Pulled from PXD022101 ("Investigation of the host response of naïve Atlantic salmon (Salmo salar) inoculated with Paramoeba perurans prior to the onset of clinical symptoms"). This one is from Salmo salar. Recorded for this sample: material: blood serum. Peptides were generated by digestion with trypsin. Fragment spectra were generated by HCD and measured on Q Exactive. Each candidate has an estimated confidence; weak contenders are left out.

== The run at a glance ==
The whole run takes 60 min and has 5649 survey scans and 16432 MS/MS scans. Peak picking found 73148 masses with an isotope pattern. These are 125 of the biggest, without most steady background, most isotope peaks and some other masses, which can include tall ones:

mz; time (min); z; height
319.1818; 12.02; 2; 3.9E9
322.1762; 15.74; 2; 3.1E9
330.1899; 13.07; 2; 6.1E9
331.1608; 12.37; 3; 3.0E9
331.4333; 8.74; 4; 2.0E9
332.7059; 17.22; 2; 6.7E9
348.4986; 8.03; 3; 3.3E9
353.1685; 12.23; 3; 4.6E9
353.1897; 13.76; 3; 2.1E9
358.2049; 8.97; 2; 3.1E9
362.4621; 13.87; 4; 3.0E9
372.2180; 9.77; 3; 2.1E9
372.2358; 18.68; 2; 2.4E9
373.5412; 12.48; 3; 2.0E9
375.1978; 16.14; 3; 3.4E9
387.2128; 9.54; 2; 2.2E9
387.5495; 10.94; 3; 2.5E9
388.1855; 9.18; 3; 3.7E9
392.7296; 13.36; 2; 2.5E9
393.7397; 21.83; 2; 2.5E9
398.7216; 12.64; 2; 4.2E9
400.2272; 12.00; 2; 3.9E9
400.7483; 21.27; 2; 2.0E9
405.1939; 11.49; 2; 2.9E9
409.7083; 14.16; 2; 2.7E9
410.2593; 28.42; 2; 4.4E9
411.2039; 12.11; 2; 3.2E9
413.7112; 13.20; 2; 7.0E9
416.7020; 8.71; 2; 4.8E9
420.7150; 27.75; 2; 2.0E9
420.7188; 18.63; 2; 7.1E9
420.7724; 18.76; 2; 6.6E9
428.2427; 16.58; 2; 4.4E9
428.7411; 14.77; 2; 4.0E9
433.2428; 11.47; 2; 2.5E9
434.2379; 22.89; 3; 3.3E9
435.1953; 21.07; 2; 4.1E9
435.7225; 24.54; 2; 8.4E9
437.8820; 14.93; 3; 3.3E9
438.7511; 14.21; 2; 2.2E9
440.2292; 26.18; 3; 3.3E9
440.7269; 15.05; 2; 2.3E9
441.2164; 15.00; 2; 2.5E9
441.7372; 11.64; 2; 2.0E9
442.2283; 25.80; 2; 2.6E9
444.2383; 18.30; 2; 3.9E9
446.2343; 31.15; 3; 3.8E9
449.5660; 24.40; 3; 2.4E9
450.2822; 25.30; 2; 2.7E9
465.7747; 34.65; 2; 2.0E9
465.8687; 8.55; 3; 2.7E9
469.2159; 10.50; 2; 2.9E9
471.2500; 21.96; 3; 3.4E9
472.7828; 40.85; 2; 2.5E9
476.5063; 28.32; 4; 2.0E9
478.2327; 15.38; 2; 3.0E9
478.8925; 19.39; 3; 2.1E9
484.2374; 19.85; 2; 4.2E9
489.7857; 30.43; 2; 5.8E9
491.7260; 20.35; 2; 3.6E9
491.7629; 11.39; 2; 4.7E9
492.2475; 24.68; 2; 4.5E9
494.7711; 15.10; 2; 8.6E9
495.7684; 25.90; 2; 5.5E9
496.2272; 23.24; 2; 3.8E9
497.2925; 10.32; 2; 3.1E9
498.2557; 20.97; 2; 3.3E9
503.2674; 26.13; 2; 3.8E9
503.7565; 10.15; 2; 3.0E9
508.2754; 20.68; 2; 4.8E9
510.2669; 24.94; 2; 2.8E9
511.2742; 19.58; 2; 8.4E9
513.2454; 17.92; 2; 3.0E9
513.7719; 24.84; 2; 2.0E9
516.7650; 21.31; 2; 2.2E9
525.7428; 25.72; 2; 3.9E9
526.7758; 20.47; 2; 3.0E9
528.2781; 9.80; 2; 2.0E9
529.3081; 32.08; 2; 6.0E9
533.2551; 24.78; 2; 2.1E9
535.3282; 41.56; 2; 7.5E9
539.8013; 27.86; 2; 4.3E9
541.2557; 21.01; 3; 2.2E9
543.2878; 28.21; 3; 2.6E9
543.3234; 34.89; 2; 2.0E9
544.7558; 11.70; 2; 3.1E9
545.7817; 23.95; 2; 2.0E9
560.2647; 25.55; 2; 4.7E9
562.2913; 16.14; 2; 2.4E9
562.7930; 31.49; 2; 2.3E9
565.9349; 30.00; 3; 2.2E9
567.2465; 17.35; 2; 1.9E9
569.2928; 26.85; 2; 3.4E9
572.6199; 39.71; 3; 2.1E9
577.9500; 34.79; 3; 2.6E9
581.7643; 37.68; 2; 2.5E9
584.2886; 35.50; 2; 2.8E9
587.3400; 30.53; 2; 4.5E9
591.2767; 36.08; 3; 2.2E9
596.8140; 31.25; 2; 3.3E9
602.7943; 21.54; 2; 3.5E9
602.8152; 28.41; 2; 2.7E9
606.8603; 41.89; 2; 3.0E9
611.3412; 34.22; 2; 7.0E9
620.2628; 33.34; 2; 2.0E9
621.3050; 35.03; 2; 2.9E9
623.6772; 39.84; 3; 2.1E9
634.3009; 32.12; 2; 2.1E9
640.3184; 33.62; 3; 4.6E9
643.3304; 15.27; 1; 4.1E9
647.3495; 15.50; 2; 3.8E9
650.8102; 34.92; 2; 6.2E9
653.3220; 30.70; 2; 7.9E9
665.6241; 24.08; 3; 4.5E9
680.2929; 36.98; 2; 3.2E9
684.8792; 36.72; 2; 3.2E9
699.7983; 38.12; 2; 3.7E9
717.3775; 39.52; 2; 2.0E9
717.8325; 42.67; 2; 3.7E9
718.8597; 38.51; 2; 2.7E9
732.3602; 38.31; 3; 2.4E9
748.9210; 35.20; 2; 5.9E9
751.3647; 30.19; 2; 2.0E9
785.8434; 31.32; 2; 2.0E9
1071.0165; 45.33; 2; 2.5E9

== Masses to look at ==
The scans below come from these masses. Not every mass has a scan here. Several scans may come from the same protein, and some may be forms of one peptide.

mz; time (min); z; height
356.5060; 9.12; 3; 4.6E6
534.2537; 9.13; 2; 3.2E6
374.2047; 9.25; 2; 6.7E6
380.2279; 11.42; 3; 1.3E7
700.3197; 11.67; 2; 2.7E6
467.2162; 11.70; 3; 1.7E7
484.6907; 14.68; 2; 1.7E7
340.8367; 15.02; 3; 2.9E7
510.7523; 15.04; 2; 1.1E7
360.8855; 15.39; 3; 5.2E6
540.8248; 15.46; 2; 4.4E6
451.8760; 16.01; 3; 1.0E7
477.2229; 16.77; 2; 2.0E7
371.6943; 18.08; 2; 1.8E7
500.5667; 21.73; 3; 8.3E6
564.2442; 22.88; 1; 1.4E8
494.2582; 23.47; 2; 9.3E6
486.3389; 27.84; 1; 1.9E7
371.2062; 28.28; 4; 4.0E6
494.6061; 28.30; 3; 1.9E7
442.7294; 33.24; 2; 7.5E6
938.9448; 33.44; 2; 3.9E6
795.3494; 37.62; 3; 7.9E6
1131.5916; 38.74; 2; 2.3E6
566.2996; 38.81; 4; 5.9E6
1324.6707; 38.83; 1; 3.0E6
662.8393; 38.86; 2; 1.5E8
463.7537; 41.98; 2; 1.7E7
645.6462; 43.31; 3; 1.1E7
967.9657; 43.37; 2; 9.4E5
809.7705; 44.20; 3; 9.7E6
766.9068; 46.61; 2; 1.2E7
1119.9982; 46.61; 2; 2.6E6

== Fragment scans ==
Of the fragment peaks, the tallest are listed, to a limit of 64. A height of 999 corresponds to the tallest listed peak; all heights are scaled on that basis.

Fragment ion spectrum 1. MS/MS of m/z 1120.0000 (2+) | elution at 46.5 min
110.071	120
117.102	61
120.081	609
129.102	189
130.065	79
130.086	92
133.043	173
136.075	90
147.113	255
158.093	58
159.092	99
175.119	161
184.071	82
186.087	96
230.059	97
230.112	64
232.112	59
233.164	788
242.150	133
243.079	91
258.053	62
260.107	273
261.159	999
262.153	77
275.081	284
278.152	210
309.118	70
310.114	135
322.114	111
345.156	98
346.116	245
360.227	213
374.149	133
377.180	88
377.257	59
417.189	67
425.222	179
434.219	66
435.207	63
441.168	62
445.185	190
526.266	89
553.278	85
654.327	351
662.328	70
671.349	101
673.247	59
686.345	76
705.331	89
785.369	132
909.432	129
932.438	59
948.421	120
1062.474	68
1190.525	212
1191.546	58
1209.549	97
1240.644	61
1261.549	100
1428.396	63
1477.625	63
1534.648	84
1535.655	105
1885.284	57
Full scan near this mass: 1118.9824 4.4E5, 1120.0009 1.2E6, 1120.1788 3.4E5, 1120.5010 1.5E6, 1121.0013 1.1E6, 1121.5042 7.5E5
Labelled peaks:
147.11 y1+ +K
278.15 y2+ +M
425.22 y3+ +F
553.28 y4+ +Q
654.33 y5+ +T
785.37 y6+ +M
948.42 y7+ +Y
1062.47 y8+ +N
1190.53 y10+ +AG
1261.55 y11+ +A
1477.63 y13+ +TD
1534.65 y14+ +G
261.16 b2+ +FI
360.23 b3+ +V
705.33 b6+ +C[+57.0215]NA
129.10 y1-H2O+
130.09 y1-NH3+
233.16 a2+
158.09 int. NA-CO
186.09 int. NA
230.11 int. TQ
232.11 int. VC[+57.0215]-CO
260.11 int. VC[+57.0215]
275.08 int. C[+57.0215]N
346.12 int. C[+57.0215]NA
374.15 int. VC[+57.0215]N
377.18 int. TQF
445.19 int. VC[+57.0215]NA
120.08 F immonium
133.04 C(cam) immonium
136.08 Y immonium
1535.66 y14+ M+1
Proposed sequence: FIVC[+57.0215]NAGTDAAGNYMTQFMK, almost certain
Source protein: Uncharacterized protein (LOC106570873, A0ABM3CXL7)

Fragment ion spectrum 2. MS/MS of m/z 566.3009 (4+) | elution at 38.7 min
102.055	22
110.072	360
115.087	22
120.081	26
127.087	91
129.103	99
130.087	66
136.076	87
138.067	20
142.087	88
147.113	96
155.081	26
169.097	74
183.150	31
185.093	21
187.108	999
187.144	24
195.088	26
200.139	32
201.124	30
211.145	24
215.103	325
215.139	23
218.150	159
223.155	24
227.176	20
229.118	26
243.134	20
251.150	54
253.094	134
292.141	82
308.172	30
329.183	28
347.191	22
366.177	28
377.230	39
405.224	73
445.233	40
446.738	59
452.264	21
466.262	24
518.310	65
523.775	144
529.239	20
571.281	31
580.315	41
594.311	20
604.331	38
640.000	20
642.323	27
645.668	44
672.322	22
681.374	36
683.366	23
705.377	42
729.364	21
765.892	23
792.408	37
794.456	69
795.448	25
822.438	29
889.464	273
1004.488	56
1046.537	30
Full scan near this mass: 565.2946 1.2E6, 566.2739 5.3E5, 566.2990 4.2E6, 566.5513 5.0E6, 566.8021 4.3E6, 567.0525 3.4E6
Labelled peaks:
147.11 y1+ +K
218.15 y2+ +A
347.19 y3+ +E
604.33 y6+ +GSL
705.38 y7+ +T
792.41 y8+ +S
889.46 y9+ +P
445.23 y9++
1004.49 y10+ +D
571.28 y11++ +H
765.89 y14++ +IYL
822.44 y15++ +L
594.31 y16+++ +H
645.67 y18+++ +PG
683.37 y19+++ +L
215.10 b2+ +DV
129.10 y1-H2O+
130.09 y1-NH3+
200.14 y2-H2O+
201.12 y2-NH3+
329.18 y3-H2O+
187.11 a2+
127.09 int. PG-CO
155.08 int. PG
183.15 int. LP-CO
185.09 int. PS
195.09 int. GH
211.15 int. LP
215.14 int. LE-CO
223.16 int. HL-CO
227.18 int. LI
243.13 int. LE
251.15 int. HL
253.09 int. HD
292.14 int. PGH
308.17 int. GHL
366.18 int. LHD
405.22 int. LPGH
518.31 int. PGHLI
529.24 int. YLHD
681.37 int. PGHLIY
102.06 E immonium
110.07 H immonium
136.08 Y immonium
Proposed sequence: DVLPGHLIYLHDPSTGSLEAK, almost certain
Source protein: Uncharacterized protein (LOC106570873, A0ABM3CXL7)

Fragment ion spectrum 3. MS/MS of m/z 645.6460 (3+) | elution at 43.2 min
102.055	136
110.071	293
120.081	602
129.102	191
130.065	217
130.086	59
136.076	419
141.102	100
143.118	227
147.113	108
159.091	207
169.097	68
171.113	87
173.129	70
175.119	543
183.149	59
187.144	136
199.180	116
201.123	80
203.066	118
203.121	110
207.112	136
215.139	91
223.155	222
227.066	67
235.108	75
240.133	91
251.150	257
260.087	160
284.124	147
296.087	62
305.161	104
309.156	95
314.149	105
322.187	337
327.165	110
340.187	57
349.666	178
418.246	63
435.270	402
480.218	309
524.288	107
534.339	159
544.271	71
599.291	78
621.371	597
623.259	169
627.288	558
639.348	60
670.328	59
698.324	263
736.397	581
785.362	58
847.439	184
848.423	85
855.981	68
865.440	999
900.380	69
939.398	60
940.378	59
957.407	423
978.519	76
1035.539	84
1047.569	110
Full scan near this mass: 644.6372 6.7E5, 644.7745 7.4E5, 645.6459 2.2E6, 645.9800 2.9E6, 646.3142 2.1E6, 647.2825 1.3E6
Labelled peaks:
175.12 y1+ +R
322.19 y2+ +F
435.27 y3+ +L
534.34 y4+ +V
621.37 y5+ +S
736.40 y6+ +D
865.44 y7+ +E
978.52 y8+ +I
1035.54 y9+ +G
251.15 b2+ +HI
480.22 b4+ +DN
627.29 b5+ +F
314.15 b5++
698.32 b6+ +A
349.67 b6++
785.36 b7+ +S
900.38 b8+ +D
957.41 b9+ +G
305.16 y2-NH3+
418.25 y3-NH3+
939.40 b9-H2O+
940.38 b9-NH3+
223.16 a2+
599.29 a5+
670.33 a6+
143.12 int. GI-CO
171.11 int. GI
203.07 int. SD
260.09 int. SDG
102.06 E immonium
110.07 H immonium
120.08 F immonium
Proposed sequence: HIDNFASDGIEDSVLFR, almost certain
Source protein: Uncharacterized protein (LOC106570873, A0ABM3CXL7)

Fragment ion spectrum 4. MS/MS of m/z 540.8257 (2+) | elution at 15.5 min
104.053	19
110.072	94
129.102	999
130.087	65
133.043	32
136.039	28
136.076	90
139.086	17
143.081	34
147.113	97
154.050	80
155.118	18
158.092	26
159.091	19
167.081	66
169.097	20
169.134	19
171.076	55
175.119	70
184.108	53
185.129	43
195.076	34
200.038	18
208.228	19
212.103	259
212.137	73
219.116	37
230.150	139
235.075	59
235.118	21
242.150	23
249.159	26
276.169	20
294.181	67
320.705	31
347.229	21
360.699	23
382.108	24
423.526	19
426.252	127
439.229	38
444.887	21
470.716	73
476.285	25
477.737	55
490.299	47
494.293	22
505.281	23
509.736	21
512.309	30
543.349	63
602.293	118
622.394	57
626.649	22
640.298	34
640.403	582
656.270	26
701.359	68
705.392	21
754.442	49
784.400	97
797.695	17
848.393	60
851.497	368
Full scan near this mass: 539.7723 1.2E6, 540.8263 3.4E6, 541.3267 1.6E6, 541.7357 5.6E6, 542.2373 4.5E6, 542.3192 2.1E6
Labelled peaks:
147.11 y1+ +K
347.23 y3+ +SL
543.35 y5+ +PV
640.40 y6+ +P
320.71 y6++
754.44 y7+ +N
851.50 y8+ +P
426.25 y8++
490.30 y9++ +K
230.15 b2+ +TK
129.10 y1-H2O+
130.09 y1-NH3+
622.39 y6-H2O+
212.14 b2-H2O+
294.18 int. PPV
Proposed sequence: TKPNPPVSLK, almost certain
Source protein: Uncharacterized protein (LOC106570873, A0ABM3CXL7)
Another precursor seems to contribute: SM[+15.9949]M[+15.9949]VYYTR [z=2] - y1+ 175.12, b2+ 235.08, y2+ 276.17, b3+ 382.11, y3+ 439.23, y4+ 602.29, y5+ 701.36, y6+ 848.39

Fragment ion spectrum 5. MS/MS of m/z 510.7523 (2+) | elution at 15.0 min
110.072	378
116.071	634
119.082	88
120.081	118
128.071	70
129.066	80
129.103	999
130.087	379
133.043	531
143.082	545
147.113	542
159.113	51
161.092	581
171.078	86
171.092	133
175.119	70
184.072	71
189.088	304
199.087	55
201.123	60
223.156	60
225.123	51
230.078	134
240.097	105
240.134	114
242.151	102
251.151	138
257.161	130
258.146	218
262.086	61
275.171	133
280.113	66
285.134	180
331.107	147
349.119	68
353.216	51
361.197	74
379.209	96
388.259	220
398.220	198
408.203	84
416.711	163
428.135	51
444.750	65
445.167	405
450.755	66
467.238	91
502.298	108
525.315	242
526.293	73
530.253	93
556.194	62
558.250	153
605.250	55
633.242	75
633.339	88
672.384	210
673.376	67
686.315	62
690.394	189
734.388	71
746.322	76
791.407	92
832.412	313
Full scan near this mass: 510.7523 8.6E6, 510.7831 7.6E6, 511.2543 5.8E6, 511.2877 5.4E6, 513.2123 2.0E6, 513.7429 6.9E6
Labelled peaks:
147.11 y1+ +K
275.17 y2+ +Q
388.26 y3+ +L
525.32 y4+ +H
672.38 y5+ +F
832.41 y6+ +C[+57.0215]
416.71 y6++
467.24 y7++ +T
189.09 b2+ +ST
349.12 b3+ +C[+57.0215]
633.24 b5+ +FH
746.32 b6+ +L
129.10 y1-H2O+
130.09 y1-NH3+
257.16 y2-H2O+
258.15 y2-NH3+
408.20 y6-NH3++
171.08 b2-H2O+
331.11 b3-H2O+
161.09 a2+
605.25 a5+
379.21 int. HLQ
398.22 int. FHL
445.17 int. C[+57.0215]FH
558.25 int. C[+57.0215]FHL
110.07 H immonium
120.08 F immonium
133.04 C(cam) immonium
Proposed sequence: STC[+57.0215]FHLQK, almost certain
Source protein: Uncharacterized protein (LOC106570873, A0ABM3CXL7)

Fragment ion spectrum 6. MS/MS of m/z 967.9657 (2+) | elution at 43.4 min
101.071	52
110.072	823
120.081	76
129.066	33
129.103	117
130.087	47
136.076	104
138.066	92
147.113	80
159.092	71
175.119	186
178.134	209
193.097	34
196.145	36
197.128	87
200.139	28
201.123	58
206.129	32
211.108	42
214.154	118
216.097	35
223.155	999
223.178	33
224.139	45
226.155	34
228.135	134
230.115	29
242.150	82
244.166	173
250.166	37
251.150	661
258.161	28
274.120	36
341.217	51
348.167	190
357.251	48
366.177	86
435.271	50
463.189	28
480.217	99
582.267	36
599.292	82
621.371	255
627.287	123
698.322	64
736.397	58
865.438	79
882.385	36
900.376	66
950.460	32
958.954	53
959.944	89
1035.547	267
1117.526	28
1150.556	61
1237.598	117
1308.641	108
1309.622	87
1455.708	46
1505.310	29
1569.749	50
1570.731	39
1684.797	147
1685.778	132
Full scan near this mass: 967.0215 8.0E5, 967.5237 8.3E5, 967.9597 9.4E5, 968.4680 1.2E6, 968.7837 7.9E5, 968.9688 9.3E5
Same neutral mass as scan 3, in a different charge state and at about the same time. Shared peaks include that scan's b6+, b8+, y1+, y3+, y5+, y6+, y7+ and y9+.
Labelled peaks:
175.12 y1+ +R
435.27 y3+ +LF
621.37 y5+ +SV
736.40 y6+ +D
865.44 y7+ +E
1035.55 y9+ +GI
1150.56 y10+ +D
1237.60 y11+ +S
1308.64 y12+ +A
1455.71 y13+ +F
1569.75 y14+ +N
1684.80 y15+ +D
251.15 b2+ +HI
366.18 b3+ +D
480.22 b4+ +N
627.29 b5+ +F
698.32 b6+ +A
900.38 b8+ +SD
348.17 b3-H2O+
463.19 b4-NH3+
882.39 b8-H2O+
223.16 a2+
599.29 a5+
958.95 prec-H2O++
110.07 H immonium
120.08 F immonium
Proposed sequence: HIDNFASDGIEDSVLFR, almost certain
Source protein: Uncharacterized protein (LOC106570873, A0ABM3CXL7)

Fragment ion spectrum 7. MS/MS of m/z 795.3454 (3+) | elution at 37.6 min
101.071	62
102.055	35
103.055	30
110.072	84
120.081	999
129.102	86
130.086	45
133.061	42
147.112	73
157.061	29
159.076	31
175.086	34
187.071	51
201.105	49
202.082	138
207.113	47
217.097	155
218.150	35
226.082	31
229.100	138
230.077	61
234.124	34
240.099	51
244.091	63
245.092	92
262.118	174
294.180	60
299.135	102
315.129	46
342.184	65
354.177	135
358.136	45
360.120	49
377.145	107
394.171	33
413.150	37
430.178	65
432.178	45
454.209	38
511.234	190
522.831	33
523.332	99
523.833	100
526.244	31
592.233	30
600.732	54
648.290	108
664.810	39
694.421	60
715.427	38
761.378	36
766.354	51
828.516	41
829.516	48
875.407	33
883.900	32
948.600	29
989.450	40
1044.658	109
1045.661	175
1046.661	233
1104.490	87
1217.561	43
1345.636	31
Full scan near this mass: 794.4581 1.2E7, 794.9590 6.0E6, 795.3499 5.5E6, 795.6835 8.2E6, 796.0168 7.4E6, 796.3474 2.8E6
Labelled peaks:
147.11 y1+ +K
294.18 y2+ +F
454.21 y3+ +C[+57.0215]
511.23 y4+ +G
648.29 y5+ +H
761.38 y6+ +L
875.41 y7+ +N
989.45 y8+ +N
1104.49 y9+ +D
1217.56 y10+ +L
1345.64 y11+ +Q
766.35 y13++ +GE
262.12 b2+ +FN
377.15 b3+ +D
129.10 y1-H2O+
130.09 y1-NH3+
664.81 y11-NH3++
245.09 b2-NH3+
360.12 b3-NH3+
234.12 a2+
159.08 int. GE-CO
187.07 int. GE
202.08 int. NS
230.08 int. ND
244.09 int. DQ
315.13 int. GEQ
358.14 int. NDQ
101.07 Q immonium
102.06 E immonium
110.07 H immonium
120.08 F immonium
Proposed sequence: FNDQNSFGEQLDNNLHGC[+57.0215]FK, highly likely
Source protein: Uncharacterized protein (LOC106570873, A0ABM3CXL7)

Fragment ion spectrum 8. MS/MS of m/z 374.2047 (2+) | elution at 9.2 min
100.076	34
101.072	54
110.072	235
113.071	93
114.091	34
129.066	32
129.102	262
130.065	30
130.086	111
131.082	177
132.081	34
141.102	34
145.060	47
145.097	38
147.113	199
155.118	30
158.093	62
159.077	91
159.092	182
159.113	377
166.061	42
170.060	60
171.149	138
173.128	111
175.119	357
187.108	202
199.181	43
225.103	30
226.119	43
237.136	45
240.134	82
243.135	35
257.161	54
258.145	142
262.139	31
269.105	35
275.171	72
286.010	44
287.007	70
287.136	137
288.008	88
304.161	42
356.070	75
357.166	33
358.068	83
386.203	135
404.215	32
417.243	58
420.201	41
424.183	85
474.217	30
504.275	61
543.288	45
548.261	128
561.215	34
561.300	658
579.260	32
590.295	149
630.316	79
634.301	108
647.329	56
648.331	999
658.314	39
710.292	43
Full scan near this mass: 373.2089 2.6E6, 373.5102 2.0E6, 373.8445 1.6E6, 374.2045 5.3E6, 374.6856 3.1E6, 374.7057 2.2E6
Labelled peaks:
175.12 y1+ +R
304.16 y2+ +E
417.24 y3+ +L
504.28 y4+ +S
561.30 y5+ +G
648.33 y6+ +S
187.11 b2+ +VS
158.09 y1-NH3+
287.14 y2-NH3+
543.29 y5-H2O+
630.32 y6-H2O+
226.12 b3-H2O+
159.11 a2+
145.06 int. SG
240.13 int. GSL-H2O
243.14 int. LE
258.15 int. GSL
Proposed sequence: VSGSLER, almost certain
Source protein: Uncharacterized protein (LOC106570873, A0ABM3CXL7)

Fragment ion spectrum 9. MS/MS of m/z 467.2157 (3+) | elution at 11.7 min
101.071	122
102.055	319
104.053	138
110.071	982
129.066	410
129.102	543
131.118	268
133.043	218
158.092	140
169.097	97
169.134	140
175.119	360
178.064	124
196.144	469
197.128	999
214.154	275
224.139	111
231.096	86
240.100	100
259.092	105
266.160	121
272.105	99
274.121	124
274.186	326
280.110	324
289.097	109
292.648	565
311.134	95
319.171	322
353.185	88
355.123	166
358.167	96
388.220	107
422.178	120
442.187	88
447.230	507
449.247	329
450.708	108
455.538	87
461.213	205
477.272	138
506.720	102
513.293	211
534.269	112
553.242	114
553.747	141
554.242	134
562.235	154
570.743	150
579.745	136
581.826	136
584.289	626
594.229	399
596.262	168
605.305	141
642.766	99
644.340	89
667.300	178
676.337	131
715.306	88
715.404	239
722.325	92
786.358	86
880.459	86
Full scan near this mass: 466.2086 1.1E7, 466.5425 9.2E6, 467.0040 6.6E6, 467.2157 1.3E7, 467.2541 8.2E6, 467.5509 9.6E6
Labelled peaks:
175.12 y1+ +R
319.17 y3+ +GS
447.23 y4+ +Q
584.29 y5+ +H
292.65 y5++
358.17 y6++ +M
786.36 y7+ +A
450.71 y8++ +N
579.75 y10++ +EE
158.09 y1-NH3+
506.72 y9-NH3++
570.74 y10-H2O++
224.14 b2-H2O+
353.19 b3-H2O+
596.26 b5-H2O+
667.30 b6-H2O+
101.07 a1+
214.15 a2+
461.21 prec-H2O+++
102.06 E immonium
104.05 M immonium
110.07 H immonium
Proposed sequence: QIEENAMHQGSR, almost certain
Source protein: Uncharacterized protein (LOC106570873, A0ABM3CXL7)

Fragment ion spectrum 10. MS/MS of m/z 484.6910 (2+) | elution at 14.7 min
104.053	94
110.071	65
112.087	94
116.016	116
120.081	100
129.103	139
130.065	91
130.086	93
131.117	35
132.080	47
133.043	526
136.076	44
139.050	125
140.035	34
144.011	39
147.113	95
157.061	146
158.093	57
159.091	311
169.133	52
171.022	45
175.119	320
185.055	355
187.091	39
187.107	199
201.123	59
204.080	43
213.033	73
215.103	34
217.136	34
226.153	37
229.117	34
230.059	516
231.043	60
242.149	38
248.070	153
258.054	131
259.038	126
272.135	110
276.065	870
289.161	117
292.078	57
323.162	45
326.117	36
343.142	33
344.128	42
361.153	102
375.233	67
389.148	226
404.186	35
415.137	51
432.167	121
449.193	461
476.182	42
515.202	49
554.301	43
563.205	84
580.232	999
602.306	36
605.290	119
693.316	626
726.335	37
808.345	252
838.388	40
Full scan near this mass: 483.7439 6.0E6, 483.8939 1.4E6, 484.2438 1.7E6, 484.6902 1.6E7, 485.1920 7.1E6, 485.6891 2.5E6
Labelled peaks:
175.12 y1+ +R
289.16 y2+ +N
449.19 y3+ +C[+57.0215]
580.23 y4+ +M
693.32 y5+ +I
808.35 y6+ +D
276.07 b2+ +C[+57.0215]D
389.15 b3+ +I
158.09 y1-NH3+
272.14 y2-NH3+
432.17 y3-NH3+
563.21 y4-NH3+
258.05 b2-H2O+
133.04 a1+
248.07 a2+
361.15 a3+
476.18 prec-NH3++
201.12 int. DI-CO
229.12 int. DI
292.08 int. MC[+57.0215]
104.05 M immonium
112.09 R-NH3 immonium
Proposed sequence: C[+57.0215]DIMC[+57.0215]NR, almost certain
Source protein: Uncharacterized protein (LOC106570873, A0ABM3CXL7)

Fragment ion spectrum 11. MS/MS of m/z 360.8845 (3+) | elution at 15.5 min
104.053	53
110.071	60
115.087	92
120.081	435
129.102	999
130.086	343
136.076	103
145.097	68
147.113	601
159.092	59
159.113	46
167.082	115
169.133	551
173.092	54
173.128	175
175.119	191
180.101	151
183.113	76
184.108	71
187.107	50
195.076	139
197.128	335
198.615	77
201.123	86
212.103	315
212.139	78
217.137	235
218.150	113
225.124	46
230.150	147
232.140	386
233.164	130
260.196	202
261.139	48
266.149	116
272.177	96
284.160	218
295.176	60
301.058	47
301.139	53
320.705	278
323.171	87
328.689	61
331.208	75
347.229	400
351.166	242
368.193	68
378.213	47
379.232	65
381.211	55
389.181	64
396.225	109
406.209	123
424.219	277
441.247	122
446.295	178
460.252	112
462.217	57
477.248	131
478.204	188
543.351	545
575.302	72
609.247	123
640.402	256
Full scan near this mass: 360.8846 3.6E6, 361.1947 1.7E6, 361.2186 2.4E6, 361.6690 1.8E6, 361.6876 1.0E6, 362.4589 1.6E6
The same neutral mass as scan 4, in a different charge state and at about the same time. Shared peaks include scan 4's b2+, y1+, y3+, y5+, y6+ and y6++.
Labelled peaks:
147.11 y1+ +K
260.20 y2+ +L
347.23 y3+ +S
446.30 y4+ +V
543.35 y5+ +P
272.18 y5++
640.40 y6+ +P
320.71 y6++
230.15 b2+ +TK
441.25 b4+ +PN
129.10 y1-H2O+
130.09 y1-NH3+
212.14 b2-H2O+
424.22 b4-NH3+
261.14 b5-NH3++
266.15 int. PVS-H2O
284.16 int. PVS
381.21 int. PPVS
406.21 int. PNPP
Proposed sequence: TKPNPPVSLK, almost certain
Source protein: Uncharacterized protein (LOC106570873, A0ABM3CXL7)

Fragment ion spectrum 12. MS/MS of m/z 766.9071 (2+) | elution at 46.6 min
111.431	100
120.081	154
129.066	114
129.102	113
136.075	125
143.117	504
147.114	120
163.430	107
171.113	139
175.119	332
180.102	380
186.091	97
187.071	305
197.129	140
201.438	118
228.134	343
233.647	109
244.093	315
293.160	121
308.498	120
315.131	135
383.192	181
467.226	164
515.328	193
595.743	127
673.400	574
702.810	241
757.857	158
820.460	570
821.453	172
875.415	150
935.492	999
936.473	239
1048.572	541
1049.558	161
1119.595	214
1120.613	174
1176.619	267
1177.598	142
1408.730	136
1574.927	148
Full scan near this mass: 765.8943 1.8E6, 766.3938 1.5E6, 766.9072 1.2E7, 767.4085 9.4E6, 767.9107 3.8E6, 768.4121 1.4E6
Labelled peaks:
175.12 y1+ +R
515.33 y5+
673.40 y7+ +GT
820.46 y8+ +F
935.49 y9+ +D
1048.57 y10+ +L
1119.60 y11+ +A
1176.62 y12+ +G
171.11 b2+ +GL
228.13 b3+ +G
467.23 b6-H2O+
143.12 a2+
129.07 int. GA
187.07 int. GE
244.09 int. GEG
315.13 int. GEGA
120.08 F immonium
Proposed sequence: GLGEGALDFGTGGLLR, almost certain
Source protein: Uncharacterized protein (LOC106570873, A0ABM3CXL7)

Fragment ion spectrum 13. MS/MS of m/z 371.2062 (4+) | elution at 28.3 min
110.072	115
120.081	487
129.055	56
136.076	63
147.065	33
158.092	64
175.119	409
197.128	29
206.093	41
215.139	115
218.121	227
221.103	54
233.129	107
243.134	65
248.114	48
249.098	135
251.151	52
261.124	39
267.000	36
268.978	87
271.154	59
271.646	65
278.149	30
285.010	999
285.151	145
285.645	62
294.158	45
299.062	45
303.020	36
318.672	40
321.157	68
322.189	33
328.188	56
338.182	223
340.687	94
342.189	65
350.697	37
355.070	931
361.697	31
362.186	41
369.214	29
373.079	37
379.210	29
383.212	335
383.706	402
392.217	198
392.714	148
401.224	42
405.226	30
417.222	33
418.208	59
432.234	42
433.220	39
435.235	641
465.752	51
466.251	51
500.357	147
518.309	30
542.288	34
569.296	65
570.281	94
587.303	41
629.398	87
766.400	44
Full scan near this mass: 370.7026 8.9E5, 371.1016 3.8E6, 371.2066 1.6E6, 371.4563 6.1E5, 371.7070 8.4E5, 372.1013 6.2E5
Labelled peaks:
175.12 y1+ +R
338.18 y2+ +Y
435.24 y3+ +P
218.12 y3++
379.21 b3+ +QHL
587.30 b5+ +AH
294.16 b5++
350.70 b6++ +L
401.22 b7++ +T
158.09 y1-NH3+
321.16 y2-NH3+
417.22 y3-H2O+
418.21 y3-NH3+
248.11 b2-H2O+
249.10 b2-NH3+
362.19 b3-NH3+
432.23 b4-H2O+
433.22 b4-NH3+
569.30 b5-H2O+
570.28 b5-NH3+
285.15 b5-H2O++
285.65 b5-NH3++
342.19 b6-NH3++
392.22 b7-H2O++
392.71 b7-NH3++
465.75 b8-H2O++
466.25 b8-NH3++
197.13 int. VP
215.14 int. LT
233.13 int. PY-CO
251.15 int. HL
261.12 int. PY
322.19 int. HLA
110.07 H immonium
120.08 F immonium
136.08 Y immonium
Proposed sequence: QHLAHLTFVPYR, almost certain
Source protein: Uncharacterized protein (LOC106570873, A0ABM3CXL7)

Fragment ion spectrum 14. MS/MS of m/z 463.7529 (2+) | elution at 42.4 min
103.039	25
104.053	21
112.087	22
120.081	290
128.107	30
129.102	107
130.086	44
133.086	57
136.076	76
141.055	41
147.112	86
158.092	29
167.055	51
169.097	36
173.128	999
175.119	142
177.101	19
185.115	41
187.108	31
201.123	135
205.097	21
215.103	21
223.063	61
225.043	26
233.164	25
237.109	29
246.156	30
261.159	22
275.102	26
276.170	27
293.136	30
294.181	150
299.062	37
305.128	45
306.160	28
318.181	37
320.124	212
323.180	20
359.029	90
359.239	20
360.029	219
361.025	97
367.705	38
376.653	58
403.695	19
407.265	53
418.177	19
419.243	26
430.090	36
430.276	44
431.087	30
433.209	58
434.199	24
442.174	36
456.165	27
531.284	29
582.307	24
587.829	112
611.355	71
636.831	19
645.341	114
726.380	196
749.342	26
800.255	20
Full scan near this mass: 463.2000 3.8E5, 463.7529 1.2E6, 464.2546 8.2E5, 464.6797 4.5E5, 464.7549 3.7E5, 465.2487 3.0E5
Labelled peaks:
147.11 y1+ +K
294.18 y2+ +F
407.27 y3+ +L
611.36 y5+ +GF
726.38 y6+ +D
201.12 b2+ +SL
129.10 y1-H2O+
130.09 y1-NH3+
276.17 y2-H2O+
173.13 a2+
177.10 int. GF-CO
205.10 int. GF
233.16 int. FL-CO
261.16 int. FL
318.18 int. GFL
320.12 int. DGF
433.21 int. LDGF
120.08 F immonium
Proposed sequence: SLDGFLFK, almost certain
Source protein: Uncharacterized protein (LOC106570873, A0ABM3CXL7)

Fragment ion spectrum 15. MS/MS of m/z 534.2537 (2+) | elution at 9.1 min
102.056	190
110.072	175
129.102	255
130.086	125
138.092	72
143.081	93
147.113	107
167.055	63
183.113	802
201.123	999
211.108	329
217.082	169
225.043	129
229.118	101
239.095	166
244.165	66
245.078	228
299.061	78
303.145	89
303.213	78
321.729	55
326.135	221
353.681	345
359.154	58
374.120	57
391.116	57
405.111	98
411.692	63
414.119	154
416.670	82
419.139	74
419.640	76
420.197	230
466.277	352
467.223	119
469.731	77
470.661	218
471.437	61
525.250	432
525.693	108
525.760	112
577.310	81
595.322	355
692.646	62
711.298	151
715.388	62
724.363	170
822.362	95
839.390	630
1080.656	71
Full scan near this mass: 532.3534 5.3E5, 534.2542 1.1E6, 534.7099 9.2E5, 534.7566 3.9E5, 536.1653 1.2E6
Labelled peaks:
147.11 y1+ +K
303.21 y2+ +R
466.28 y3+ +Y
595.32 y4+ +E
724.36 y5+ +E
839.39 y6+ +D
420.20 y6++
469.73 y7++ +V
229.12 b2+ +EV
129.10 y1-H2O+
130.09 y1-NH3+
577.31 y4-H2O+
353.68 y5-H2O++
822.36 y6-NH3+
211.11 b2-H2O+
326.14 b3-H2O+
102.06 a1+
201.12 a2+
525.25 prec-H2O++
217.08 int. DE-CO
245.08 int. DE
374.12 int. DEE
Proposed sequence: EVDEEYRK, almost certain
Source protein: Uncharacterized protein (LOC106570873, A0ABM3CXL7)

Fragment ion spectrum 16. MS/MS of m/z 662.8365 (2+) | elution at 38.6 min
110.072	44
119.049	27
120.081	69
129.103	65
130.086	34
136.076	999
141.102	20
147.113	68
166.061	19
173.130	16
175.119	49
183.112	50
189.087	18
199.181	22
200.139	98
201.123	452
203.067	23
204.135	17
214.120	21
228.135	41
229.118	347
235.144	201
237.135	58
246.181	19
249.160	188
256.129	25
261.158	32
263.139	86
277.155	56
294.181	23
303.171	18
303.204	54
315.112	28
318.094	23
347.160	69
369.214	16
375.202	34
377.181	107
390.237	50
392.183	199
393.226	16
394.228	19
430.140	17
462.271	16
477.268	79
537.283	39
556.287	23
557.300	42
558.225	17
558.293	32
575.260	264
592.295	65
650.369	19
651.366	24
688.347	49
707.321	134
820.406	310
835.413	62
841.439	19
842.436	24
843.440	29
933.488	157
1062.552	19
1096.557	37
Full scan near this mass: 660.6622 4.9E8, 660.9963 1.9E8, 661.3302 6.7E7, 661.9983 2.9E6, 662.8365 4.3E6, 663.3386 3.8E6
Labelled peaks:
147.11 y1+ +K
246.18 y2+ +V
303.20 y3+ +G
390.24 y4+ +S
477.27 y5+ +S
592.30 y6+ +D
707.32 y7+ +D
820.41 y8+ +L
933.49 y9+ +I
1096.56 y10+ +Y
229.12 b2+ +DL
392.18 b3+ +Y
129.10 y1-H2O+
130.09 y1-NH3+
201.12 a2+
203.07 int. DS
249.16 int. LY-CO
277.16 int. LY
318.09 int. DDS
136.08 Y immonium
Proposed sequence: DLYILDDSSGVK, almost certain
Source protein: Uncharacterized protein (LOC106570873, A0ABM3CXL7)
Another precursor seems to contribute: YVNIFLPGC[+57.0215]NK [z=2] - y2+ 261.16, b2+ 263.14, b3+ 377.18, y5+ 575.26, y6+ 688.35, y7+ 835.41

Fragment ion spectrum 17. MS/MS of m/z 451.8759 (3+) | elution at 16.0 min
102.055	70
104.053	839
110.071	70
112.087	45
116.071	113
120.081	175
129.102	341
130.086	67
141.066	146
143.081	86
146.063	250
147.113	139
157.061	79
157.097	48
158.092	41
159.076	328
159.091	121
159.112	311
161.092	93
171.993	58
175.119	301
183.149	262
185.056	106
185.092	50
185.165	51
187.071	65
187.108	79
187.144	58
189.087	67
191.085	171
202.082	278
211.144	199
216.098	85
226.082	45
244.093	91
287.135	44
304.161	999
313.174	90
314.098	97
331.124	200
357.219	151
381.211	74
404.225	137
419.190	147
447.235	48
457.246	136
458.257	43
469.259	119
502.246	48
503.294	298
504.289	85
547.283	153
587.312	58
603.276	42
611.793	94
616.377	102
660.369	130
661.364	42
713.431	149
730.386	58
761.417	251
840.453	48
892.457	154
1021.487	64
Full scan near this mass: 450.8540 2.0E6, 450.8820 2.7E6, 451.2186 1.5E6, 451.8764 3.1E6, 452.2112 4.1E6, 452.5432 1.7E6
Labelled peaks:
175.12 y1+ +R
304.16 y2+ +E
419.19 y3+ +D
547.28 y4+ +K
660.37 y5+ +I
761.42 y6+ +T
381.21 y6++
892.46 y7+ +M
611.79 y10++ +SNE
158.09 y1-NH3+
287.14 y2-NH3+
502.25 y8-H2O++
603.28 y10-NH3++
191.09 a2+
331.12 int. SNE
102.06 E immonium
104.05 M immonium
112.09 R-NH3 immonium
Proposed sequence: MSNEMTIKDER, almost certain
Source protein: Uncharacterized protein (LOC106570873, A0ABM3CXL7)
Another precursor seems to contribute: STPLVGTAR [z=2] - b2+ 189.09, y4+ 404.23, y5+ 503.29, y6+ 616.38, y7+ 713.43

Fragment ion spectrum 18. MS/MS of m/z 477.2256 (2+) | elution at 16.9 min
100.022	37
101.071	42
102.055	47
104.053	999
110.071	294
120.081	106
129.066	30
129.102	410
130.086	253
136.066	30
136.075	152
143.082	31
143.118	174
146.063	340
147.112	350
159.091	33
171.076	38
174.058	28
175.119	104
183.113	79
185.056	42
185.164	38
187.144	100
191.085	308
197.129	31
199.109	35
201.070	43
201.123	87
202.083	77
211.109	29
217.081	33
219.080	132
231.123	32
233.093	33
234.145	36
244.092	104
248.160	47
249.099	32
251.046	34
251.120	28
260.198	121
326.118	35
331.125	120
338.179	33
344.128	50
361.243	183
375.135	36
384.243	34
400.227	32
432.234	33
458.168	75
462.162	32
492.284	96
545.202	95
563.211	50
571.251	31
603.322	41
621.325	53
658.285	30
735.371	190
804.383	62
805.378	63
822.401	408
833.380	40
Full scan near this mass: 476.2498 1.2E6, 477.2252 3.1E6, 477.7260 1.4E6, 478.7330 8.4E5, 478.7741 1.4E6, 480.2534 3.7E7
Against scan 17, the neutral mass is about 400.17 Da lighter. Shifted by that mass: that scan's y4+ to 147.11 (y1+ here), y5+ to 260.20 (y2+ here), y6+ to 361.24 (y3+ here), y7+ to 492.28 (y4+ here).
Labelled peaks:
147.11 y1+ +K
260.20 y2+ +I
361.24 y3+ +T
492.28 y4+ +M
621.33 y5+ +E
735.37 y6+ +N
822.40 y7+ +S
219.08 b2+ +MS
462.16 b4+ +NE
129.10 y1-H2O+
130.09 y1-NH3+
603.32 y5-H2O+
804.38 y7-H2O+
805.38 y7-NH3+
201.07 b2-H2O+
191.09 a2+
202.08 int. SN
233.09 int. MT
244.09 int. NE
331.13 int. SNE
375.14 int. NEM
102.06 E immonium
104.05 M immonium
Proposed sequence: MSNEMTIK, almost certain
Source protein: Uncharacterized protein (LOC106570873, A0ABM3CXL7)

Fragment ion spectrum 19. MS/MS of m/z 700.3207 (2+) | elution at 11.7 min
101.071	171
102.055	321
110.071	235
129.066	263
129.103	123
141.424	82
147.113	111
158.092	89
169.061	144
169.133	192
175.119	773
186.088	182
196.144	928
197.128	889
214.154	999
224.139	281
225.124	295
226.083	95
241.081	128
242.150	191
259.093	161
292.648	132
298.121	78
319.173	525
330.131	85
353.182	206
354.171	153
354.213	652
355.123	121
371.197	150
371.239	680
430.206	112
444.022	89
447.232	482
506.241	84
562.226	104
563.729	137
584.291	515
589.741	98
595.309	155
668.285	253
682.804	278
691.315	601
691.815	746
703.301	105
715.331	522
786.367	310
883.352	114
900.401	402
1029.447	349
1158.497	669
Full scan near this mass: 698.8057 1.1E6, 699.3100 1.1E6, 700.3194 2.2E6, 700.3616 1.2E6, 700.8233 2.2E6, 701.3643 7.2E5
Same neutral mass as scan 9, at another charge and at about the same time. Shared peaks include that scan's y1+, y3+, y4+, y5+ and y7+.
Labelled peaks:
175.12 y1+ +R
319.17 y3+ +GS
447.23 y4+ +Q
584.29 y5+ +H
715.33 y6+ +M
786.37 y7+ +A
1029.45 y9+ +EN
1158.50 y10+ +E
242.15 b2+ +QI
371.20 b3+ +E
158.09 y1-NH3+
430.21 y4-NH3+
224.14 b2-H2O+
225.12 b2-NH3+
353.18 b3-H2O+
668.29 b6-NH3+
101.07 a1+
214.15 a2+
691.32 prec-H2O++
691.82 prec-NH3++
186.09 int. NA
241.08 int. EE-H2O
259.09 int. EE
102.06 E immonium
110.07 H immonium
Proposed sequence: QIEENAMHQGSR, almost certain
Source protein: Uncharacterized protein (LOC106570873, A0ABM3CXL7)

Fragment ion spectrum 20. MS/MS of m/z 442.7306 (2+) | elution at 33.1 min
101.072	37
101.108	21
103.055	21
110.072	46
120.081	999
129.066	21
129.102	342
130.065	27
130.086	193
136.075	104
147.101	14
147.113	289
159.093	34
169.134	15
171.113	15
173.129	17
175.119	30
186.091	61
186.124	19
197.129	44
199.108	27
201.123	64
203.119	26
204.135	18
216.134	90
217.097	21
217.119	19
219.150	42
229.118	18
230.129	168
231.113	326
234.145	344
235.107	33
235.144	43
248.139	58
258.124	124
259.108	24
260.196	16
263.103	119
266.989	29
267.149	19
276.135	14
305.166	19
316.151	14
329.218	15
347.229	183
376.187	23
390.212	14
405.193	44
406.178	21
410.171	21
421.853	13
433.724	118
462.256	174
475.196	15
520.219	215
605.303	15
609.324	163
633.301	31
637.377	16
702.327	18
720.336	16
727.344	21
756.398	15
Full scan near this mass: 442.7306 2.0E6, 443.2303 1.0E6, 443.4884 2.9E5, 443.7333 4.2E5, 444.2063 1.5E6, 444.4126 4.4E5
Labelled peaks:
147.11 y1+ +K
234.15 y2+ +S
347.23 y3+ +L
462.26 y4+ +D
609.32 y5+ +F
305.17 y5++
756.40 y6+ +F
276.14 b2+ +QF
129.10 y1-H2O+
130.09 y1-NH3+
216.13 y2-H2O+
217.12 y2-NH3+
329.22 y3-H2O+
258.12 b2-H2O+
259.11 b2-NH3+
405.19 b3-H2O+
406.18 b3-NH3+
520.22 b4-H2O+
633.30 b5-H2O+
720.34 b6-H2O+
101.07 a1+
248.14 a2+
433.72 prec-H2O++
173.13 int. LS-CO
201.12 int. LS
229.12 int. DL
235.11 int. FD-CO
263.10 int. FD
316.15 int. DLS
376.19 int. FDL
410.17 int. FFD
101.11 K immonium
120.08 F immonium
Proposed sequence: QFFDLSK, almost certain
Source protein: Uncharacterized protein (LOC106570873, A0ABM3CXL7)

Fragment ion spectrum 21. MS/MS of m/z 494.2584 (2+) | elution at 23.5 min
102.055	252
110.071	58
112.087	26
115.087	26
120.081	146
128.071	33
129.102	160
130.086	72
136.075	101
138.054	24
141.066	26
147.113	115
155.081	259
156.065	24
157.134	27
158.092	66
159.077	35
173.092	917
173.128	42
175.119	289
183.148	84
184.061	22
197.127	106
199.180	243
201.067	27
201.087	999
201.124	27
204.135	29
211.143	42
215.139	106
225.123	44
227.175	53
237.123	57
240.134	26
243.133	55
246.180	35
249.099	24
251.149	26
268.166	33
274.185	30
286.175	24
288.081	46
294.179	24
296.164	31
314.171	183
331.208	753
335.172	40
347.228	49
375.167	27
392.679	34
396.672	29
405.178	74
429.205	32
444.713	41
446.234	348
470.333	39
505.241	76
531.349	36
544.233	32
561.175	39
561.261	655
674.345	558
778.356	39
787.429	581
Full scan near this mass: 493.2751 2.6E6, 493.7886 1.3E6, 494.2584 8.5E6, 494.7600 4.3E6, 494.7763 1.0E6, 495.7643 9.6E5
Labelled peaks:
175.12 y1+ +R
274.19 y2+ +V
331.21 y3+ +G
446.23 y4+ +D
561.26 y5+ +D
674.35 y6+ +L
787.43 y7+ +L
201.09 b2+ +AE
314.17 b3+ +L
158.09 y1-NH3+
429.21 y4-NH3+
544.23 y5-NH3+
173.09 a2+
286.18 a3+
199.18 int. LL-CO
215.14 int. EL-CO
225.12 int. EL-H2O
227.18 int. LL
243.13 int. EL
288.08 int. DDG
102.06 E immonium
112.09 R-NH3 immonium
Proposed sequence: AELLDDGVR, almost certain
Source protein: Uncharacterized protein (LOC106570873, A0ABM3CXL7)

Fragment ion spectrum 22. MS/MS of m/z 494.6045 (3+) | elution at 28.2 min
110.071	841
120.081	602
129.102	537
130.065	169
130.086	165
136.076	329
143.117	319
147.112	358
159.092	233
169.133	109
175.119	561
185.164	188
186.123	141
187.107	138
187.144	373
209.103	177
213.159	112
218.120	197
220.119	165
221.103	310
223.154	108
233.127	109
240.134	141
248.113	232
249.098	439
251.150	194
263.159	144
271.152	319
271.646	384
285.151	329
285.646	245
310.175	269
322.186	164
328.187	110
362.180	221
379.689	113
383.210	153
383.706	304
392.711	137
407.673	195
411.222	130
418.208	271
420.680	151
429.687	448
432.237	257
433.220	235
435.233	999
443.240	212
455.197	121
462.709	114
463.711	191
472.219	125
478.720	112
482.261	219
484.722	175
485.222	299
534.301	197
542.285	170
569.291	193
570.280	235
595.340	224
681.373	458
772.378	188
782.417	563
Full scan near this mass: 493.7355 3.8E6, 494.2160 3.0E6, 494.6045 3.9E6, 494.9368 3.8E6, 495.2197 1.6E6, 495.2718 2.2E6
The same neutral mass as scan 13, at another charge and at about the same time. The peaks in common include that scan's y1+, y3+ and y3++.
Labelled peaks:
175.12 y1+ +R
435.23 y3+ +PY
218.12 y3++
534.30 y4+ +V
681.37 y5+ +F
782.42 y6+ +T
418.21 y3-NH3+
248.11 b2-H2O+
249.10 b2-NH3+
362.18 b3-NH3+
432.24 b4-H2O+
433.22 b4-NH3+
569.29 b5-H2O+
570.28 b5-NH3+
285.15 b5-H2O++
392.71 b7-NH3++
209.10 int. AH
223.15 int. HL-CO
251.15 int. HL
322.19 int. HLA
110.07 H immonium
120.08 F immonium
136.08 Y immonium
Proposed sequence: QHLAHLTFVPYR, highly likely
Source protein: Uncharacterized protein (LOC106570873, A0ABM3CXL7)

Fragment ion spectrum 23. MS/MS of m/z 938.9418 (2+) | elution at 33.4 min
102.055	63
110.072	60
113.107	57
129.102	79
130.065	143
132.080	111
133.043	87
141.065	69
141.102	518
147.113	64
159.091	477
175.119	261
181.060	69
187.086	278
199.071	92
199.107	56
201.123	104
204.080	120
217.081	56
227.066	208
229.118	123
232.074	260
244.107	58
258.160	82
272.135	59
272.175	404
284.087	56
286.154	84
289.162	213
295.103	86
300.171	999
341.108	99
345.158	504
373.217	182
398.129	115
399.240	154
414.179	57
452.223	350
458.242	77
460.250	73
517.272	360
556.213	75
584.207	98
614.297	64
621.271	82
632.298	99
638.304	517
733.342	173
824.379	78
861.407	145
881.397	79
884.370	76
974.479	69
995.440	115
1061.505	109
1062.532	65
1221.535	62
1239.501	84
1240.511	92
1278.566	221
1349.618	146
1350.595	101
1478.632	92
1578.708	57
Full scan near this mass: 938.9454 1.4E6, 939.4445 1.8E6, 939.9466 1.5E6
Labelled peaks:
175.12 y1+ +R
373.22 y3+ +PT
460.25 y4+ +S
517.27 y5+ +G
632.30 y6+ +D
733.34 y7+ +T
861.41 y8+ +Q
974.48 y9+ +L
1061.51 y10+ +S
1221.54 y11+ +C[+57.0215]
1278.57 y12+ +G
1349.62 y13+ +A
1478.63 y14+ +E
300.17 b2+ +LW
399.24 b3+ +V
258.16 y2-H2O+
614.30 y6-H2O+
272.18 a2+
199.07 int. TD-H2O
199.11 int. PT
201.12 int. SL
217.08 int. TD
229.12 int. VE
286.15 int. WV
102.06 E immonium
133.04 C(cam) immonium
159.09 W immonium
Proposed sequence: LWVEAGC[+57.0215]SLQTDGSPTR, almost certain
Source protein: Uncharacterized protein (LOC106570873, A0ABM3CXL7)

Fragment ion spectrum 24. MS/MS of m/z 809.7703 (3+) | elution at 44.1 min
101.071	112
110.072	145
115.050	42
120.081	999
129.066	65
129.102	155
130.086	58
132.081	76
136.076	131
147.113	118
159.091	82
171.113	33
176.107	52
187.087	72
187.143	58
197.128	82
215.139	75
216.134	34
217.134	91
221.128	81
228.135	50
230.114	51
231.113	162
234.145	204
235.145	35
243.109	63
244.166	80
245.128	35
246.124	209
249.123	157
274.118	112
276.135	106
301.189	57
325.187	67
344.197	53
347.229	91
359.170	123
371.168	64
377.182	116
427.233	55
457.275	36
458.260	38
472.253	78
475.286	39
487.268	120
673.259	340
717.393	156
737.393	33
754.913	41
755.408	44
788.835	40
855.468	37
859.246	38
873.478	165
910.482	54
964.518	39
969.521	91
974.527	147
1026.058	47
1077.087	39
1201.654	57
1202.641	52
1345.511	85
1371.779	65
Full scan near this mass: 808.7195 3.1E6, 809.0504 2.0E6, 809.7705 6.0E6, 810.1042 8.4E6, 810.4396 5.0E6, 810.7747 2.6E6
Labelled peaks:
147.11 y1+ +K
234.15 y2+ +S
347.23 y3+ +I
475.29 y4+ +Q
717.39 y6+ +NQ
873.48 y8+ +GV
974.53 y9+ +T
1201.65 y12+ +GGL
754.91 y15++ +HGL
969.52 y19++
1026.06 y20++ +L
129.07 b2+ +GA
276.14 b3+ +F
377.18 b4+ +T
129.10 y1-H2O+
130.09 y1-NH3+
216.13 y2-H2O+
457.28 y4-H2O+
458.26 y4-NH3+
855.47 y8-H2O+
910.48 y18-NH3++
359.17 b4-H2O+
472.25 b5-H2O+
101.07 a2+
115.05 int. GG
171.11 int. GL
187.14 int. TL-CO
197.13 int. TL-H2O
215.14 int. TL
221.13 int. FT-CO
228.14 int. GLG
230.11 int. TQ
231.11 int. FT-H2O
243.11 int. NQ
249.12 int. FT
371.17 int. NQQ
110.07 H immonium
120.08 F immonium
755.41 y15++ M+1
Proposed sequence: GAFTLTQSLHGLGGLTGVNQQISK, almost certain
Source protein: Uncharacterized protein (LOC106570873, A0ABM3CXL7)

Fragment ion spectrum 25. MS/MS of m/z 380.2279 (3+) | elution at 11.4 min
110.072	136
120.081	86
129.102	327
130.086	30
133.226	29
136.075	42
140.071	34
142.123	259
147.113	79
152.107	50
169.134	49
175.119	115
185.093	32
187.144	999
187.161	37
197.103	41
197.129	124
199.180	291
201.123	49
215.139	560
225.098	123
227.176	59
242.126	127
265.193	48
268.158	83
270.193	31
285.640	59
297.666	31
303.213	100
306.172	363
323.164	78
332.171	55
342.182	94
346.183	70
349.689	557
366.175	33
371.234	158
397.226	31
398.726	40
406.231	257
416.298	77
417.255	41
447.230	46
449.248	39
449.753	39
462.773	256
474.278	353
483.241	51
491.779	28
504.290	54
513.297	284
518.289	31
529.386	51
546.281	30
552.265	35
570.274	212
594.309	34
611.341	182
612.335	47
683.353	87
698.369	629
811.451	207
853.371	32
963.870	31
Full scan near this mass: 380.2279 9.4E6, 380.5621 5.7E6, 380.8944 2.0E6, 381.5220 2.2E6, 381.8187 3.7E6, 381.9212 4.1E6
Labelled peaks:
147.11 y1+ +K
303.21 y2+ +R
417.26 y3+ +N
474.28 y4+ +G
611.34 y5+ +H
306.17 y5++
698.37 y6+ +S
349.69 y6++
811.45 y7+ +I
406.23 y7++
462.77 y8++ +L
513.30 y9++ +T
215.14 b2+ +IT
129.10 y1-H2O+
130.09 y1-NH3+
594.31 y5-NH3+
397.23 y7-H2O++
504.29 y9-H2O++
197.13 b2-H2O+
187.14 a2+
197.10 int. SH-CO
199.18 int. LI-CO
201.12 int. IS
225.10 int. SH
227.18 int. LI
110.07 H immonium
Proposed sequence: ITLISHGNRK, almost certain
Source protein: Uncharacterized protein (LOC106570873, A0ABM3CXL7)

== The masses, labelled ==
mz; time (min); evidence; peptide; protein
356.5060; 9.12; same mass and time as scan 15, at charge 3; EVDEEYRK; Uncharacterized protein (A0ABM3CXL7)
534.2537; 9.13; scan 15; EVDEEYRK; Uncharacterized protein (A0ABM3CXL7)
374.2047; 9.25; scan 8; VSGSLER; Uncharacterized protein (A0ABM3CXL7)
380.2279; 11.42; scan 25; ITLISHGNRK; Uncharacterized protein (A0ABM3CXL7)
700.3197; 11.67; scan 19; QIEENAMHQGSR; Uncharacterized protein (A0ABM3CXL7)
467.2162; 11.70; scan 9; QIEENAMHQGSR; Uncharacterized protein (A0ABM3CXL7)
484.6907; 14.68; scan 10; C[+57.0215]DIMC[+57.0215]NR; Uncharacterized protein (A0ABM3CXL7)
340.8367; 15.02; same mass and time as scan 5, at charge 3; STC[+57.0215]FHLQK; Uncharacterized protein (A0ABM3CXL7)
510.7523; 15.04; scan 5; STC[+57.0215]FHLQK; Uncharacterized protein (A0ABM3CXL7)
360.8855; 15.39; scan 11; TKPNPPVSLK; Uncharacterized protein (A0ABM3CXL7)
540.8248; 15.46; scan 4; TKPNPPVSLK; Uncharacterized protein (A0ABM3CXL7)
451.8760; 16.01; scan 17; MSNEMTIKDER; Uncharacterized protein (A0ABM3CXL7)
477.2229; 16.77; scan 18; MSNEMTIK; Uncharacterized protein (A0ABM3CXL7)
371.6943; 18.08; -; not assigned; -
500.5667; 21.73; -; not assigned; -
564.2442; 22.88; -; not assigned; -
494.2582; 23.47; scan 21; AELLDDGVR; Uncharacterized protein (A0ABM3CXL7)
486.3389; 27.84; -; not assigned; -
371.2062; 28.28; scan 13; QHLAHLTFVPYR; Uncharacterized protein (A0ABM3CXL7)
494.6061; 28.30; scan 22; QHLAHLTFVPYR; Uncharacterized protein (A0ABM3CXL7)
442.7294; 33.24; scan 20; QFFDLSK; Uncharacterized protein (A0ABM3CXL7)
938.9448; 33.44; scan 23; LWVEAGC[+57.0215]SLQTDGSPTR; Uncharacterized protein (A0ABM3CXL7)
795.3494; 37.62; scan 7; FNDQNSFGEQLDNNLHGC[+57.0215]FK; Uncharacterized protein (A0ABM3CXL7)
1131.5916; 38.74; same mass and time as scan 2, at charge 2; DVLPGHLIYLHDPSTGSLEAK; Uncharacterized protein (A0ABM3CXL7)
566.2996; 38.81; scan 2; DVLPGHLIYLHDPSTGSLEAK; Uncharacterized protein (A0ABM3CXL7)
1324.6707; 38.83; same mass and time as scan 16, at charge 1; DLYILDDSSGVK; Uncharacterized protein (A0ABM3CXL7)
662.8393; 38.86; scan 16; DLYILDDSSGVK; Uncharacterized protein (A0ABM3CXL7)
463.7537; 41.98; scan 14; SLDGFLFK; Uncharacterized protein (A0ABM3CXL7)
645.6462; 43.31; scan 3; HIDNFASDGIEDSVLFR; Uncharacterized protein (A0ABM3CXL7)
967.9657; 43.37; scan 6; HIDNFASDGIEDSVLFR; Uncharacterized protein (A0ABM3CXL7)
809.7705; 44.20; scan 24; GAFTLTQSLHGLGGLTGVNQQISK; Uncharacterized protein (A0ABM3CXL7)
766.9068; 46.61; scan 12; GLGEGALDFGTGGLLR; Uncharacterized protein (A0ABM3CXL7)
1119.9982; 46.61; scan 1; FIVC[+57.0215]NAGTDAAGNYMTQFMK; Uncharacterized protein (A0ABM3CXL7)

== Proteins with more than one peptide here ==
- Scans 1, 2, 3, 4, 5, 6, 7, 8, 9, 10, 11, 12, 13, 14, 15, 16, 17, 18, 19, 20, 21, 22, 23, 24 and 25: 21 peptides of Uncharacterized protein (LOC106570873, A0ABM3CXL7). These scans cover residues 112-121, 167-186, 248-258, 296-315, 373-384, 424-447, 473-479, 599-614, 618-625, 1017-1025, 1034-1041, 1245-1251, 1375-1382, 1593-1621, 1794-1803, 2278-2284, 2330-2346, 2486-2506 and 2545-2556 of its 2626 residues.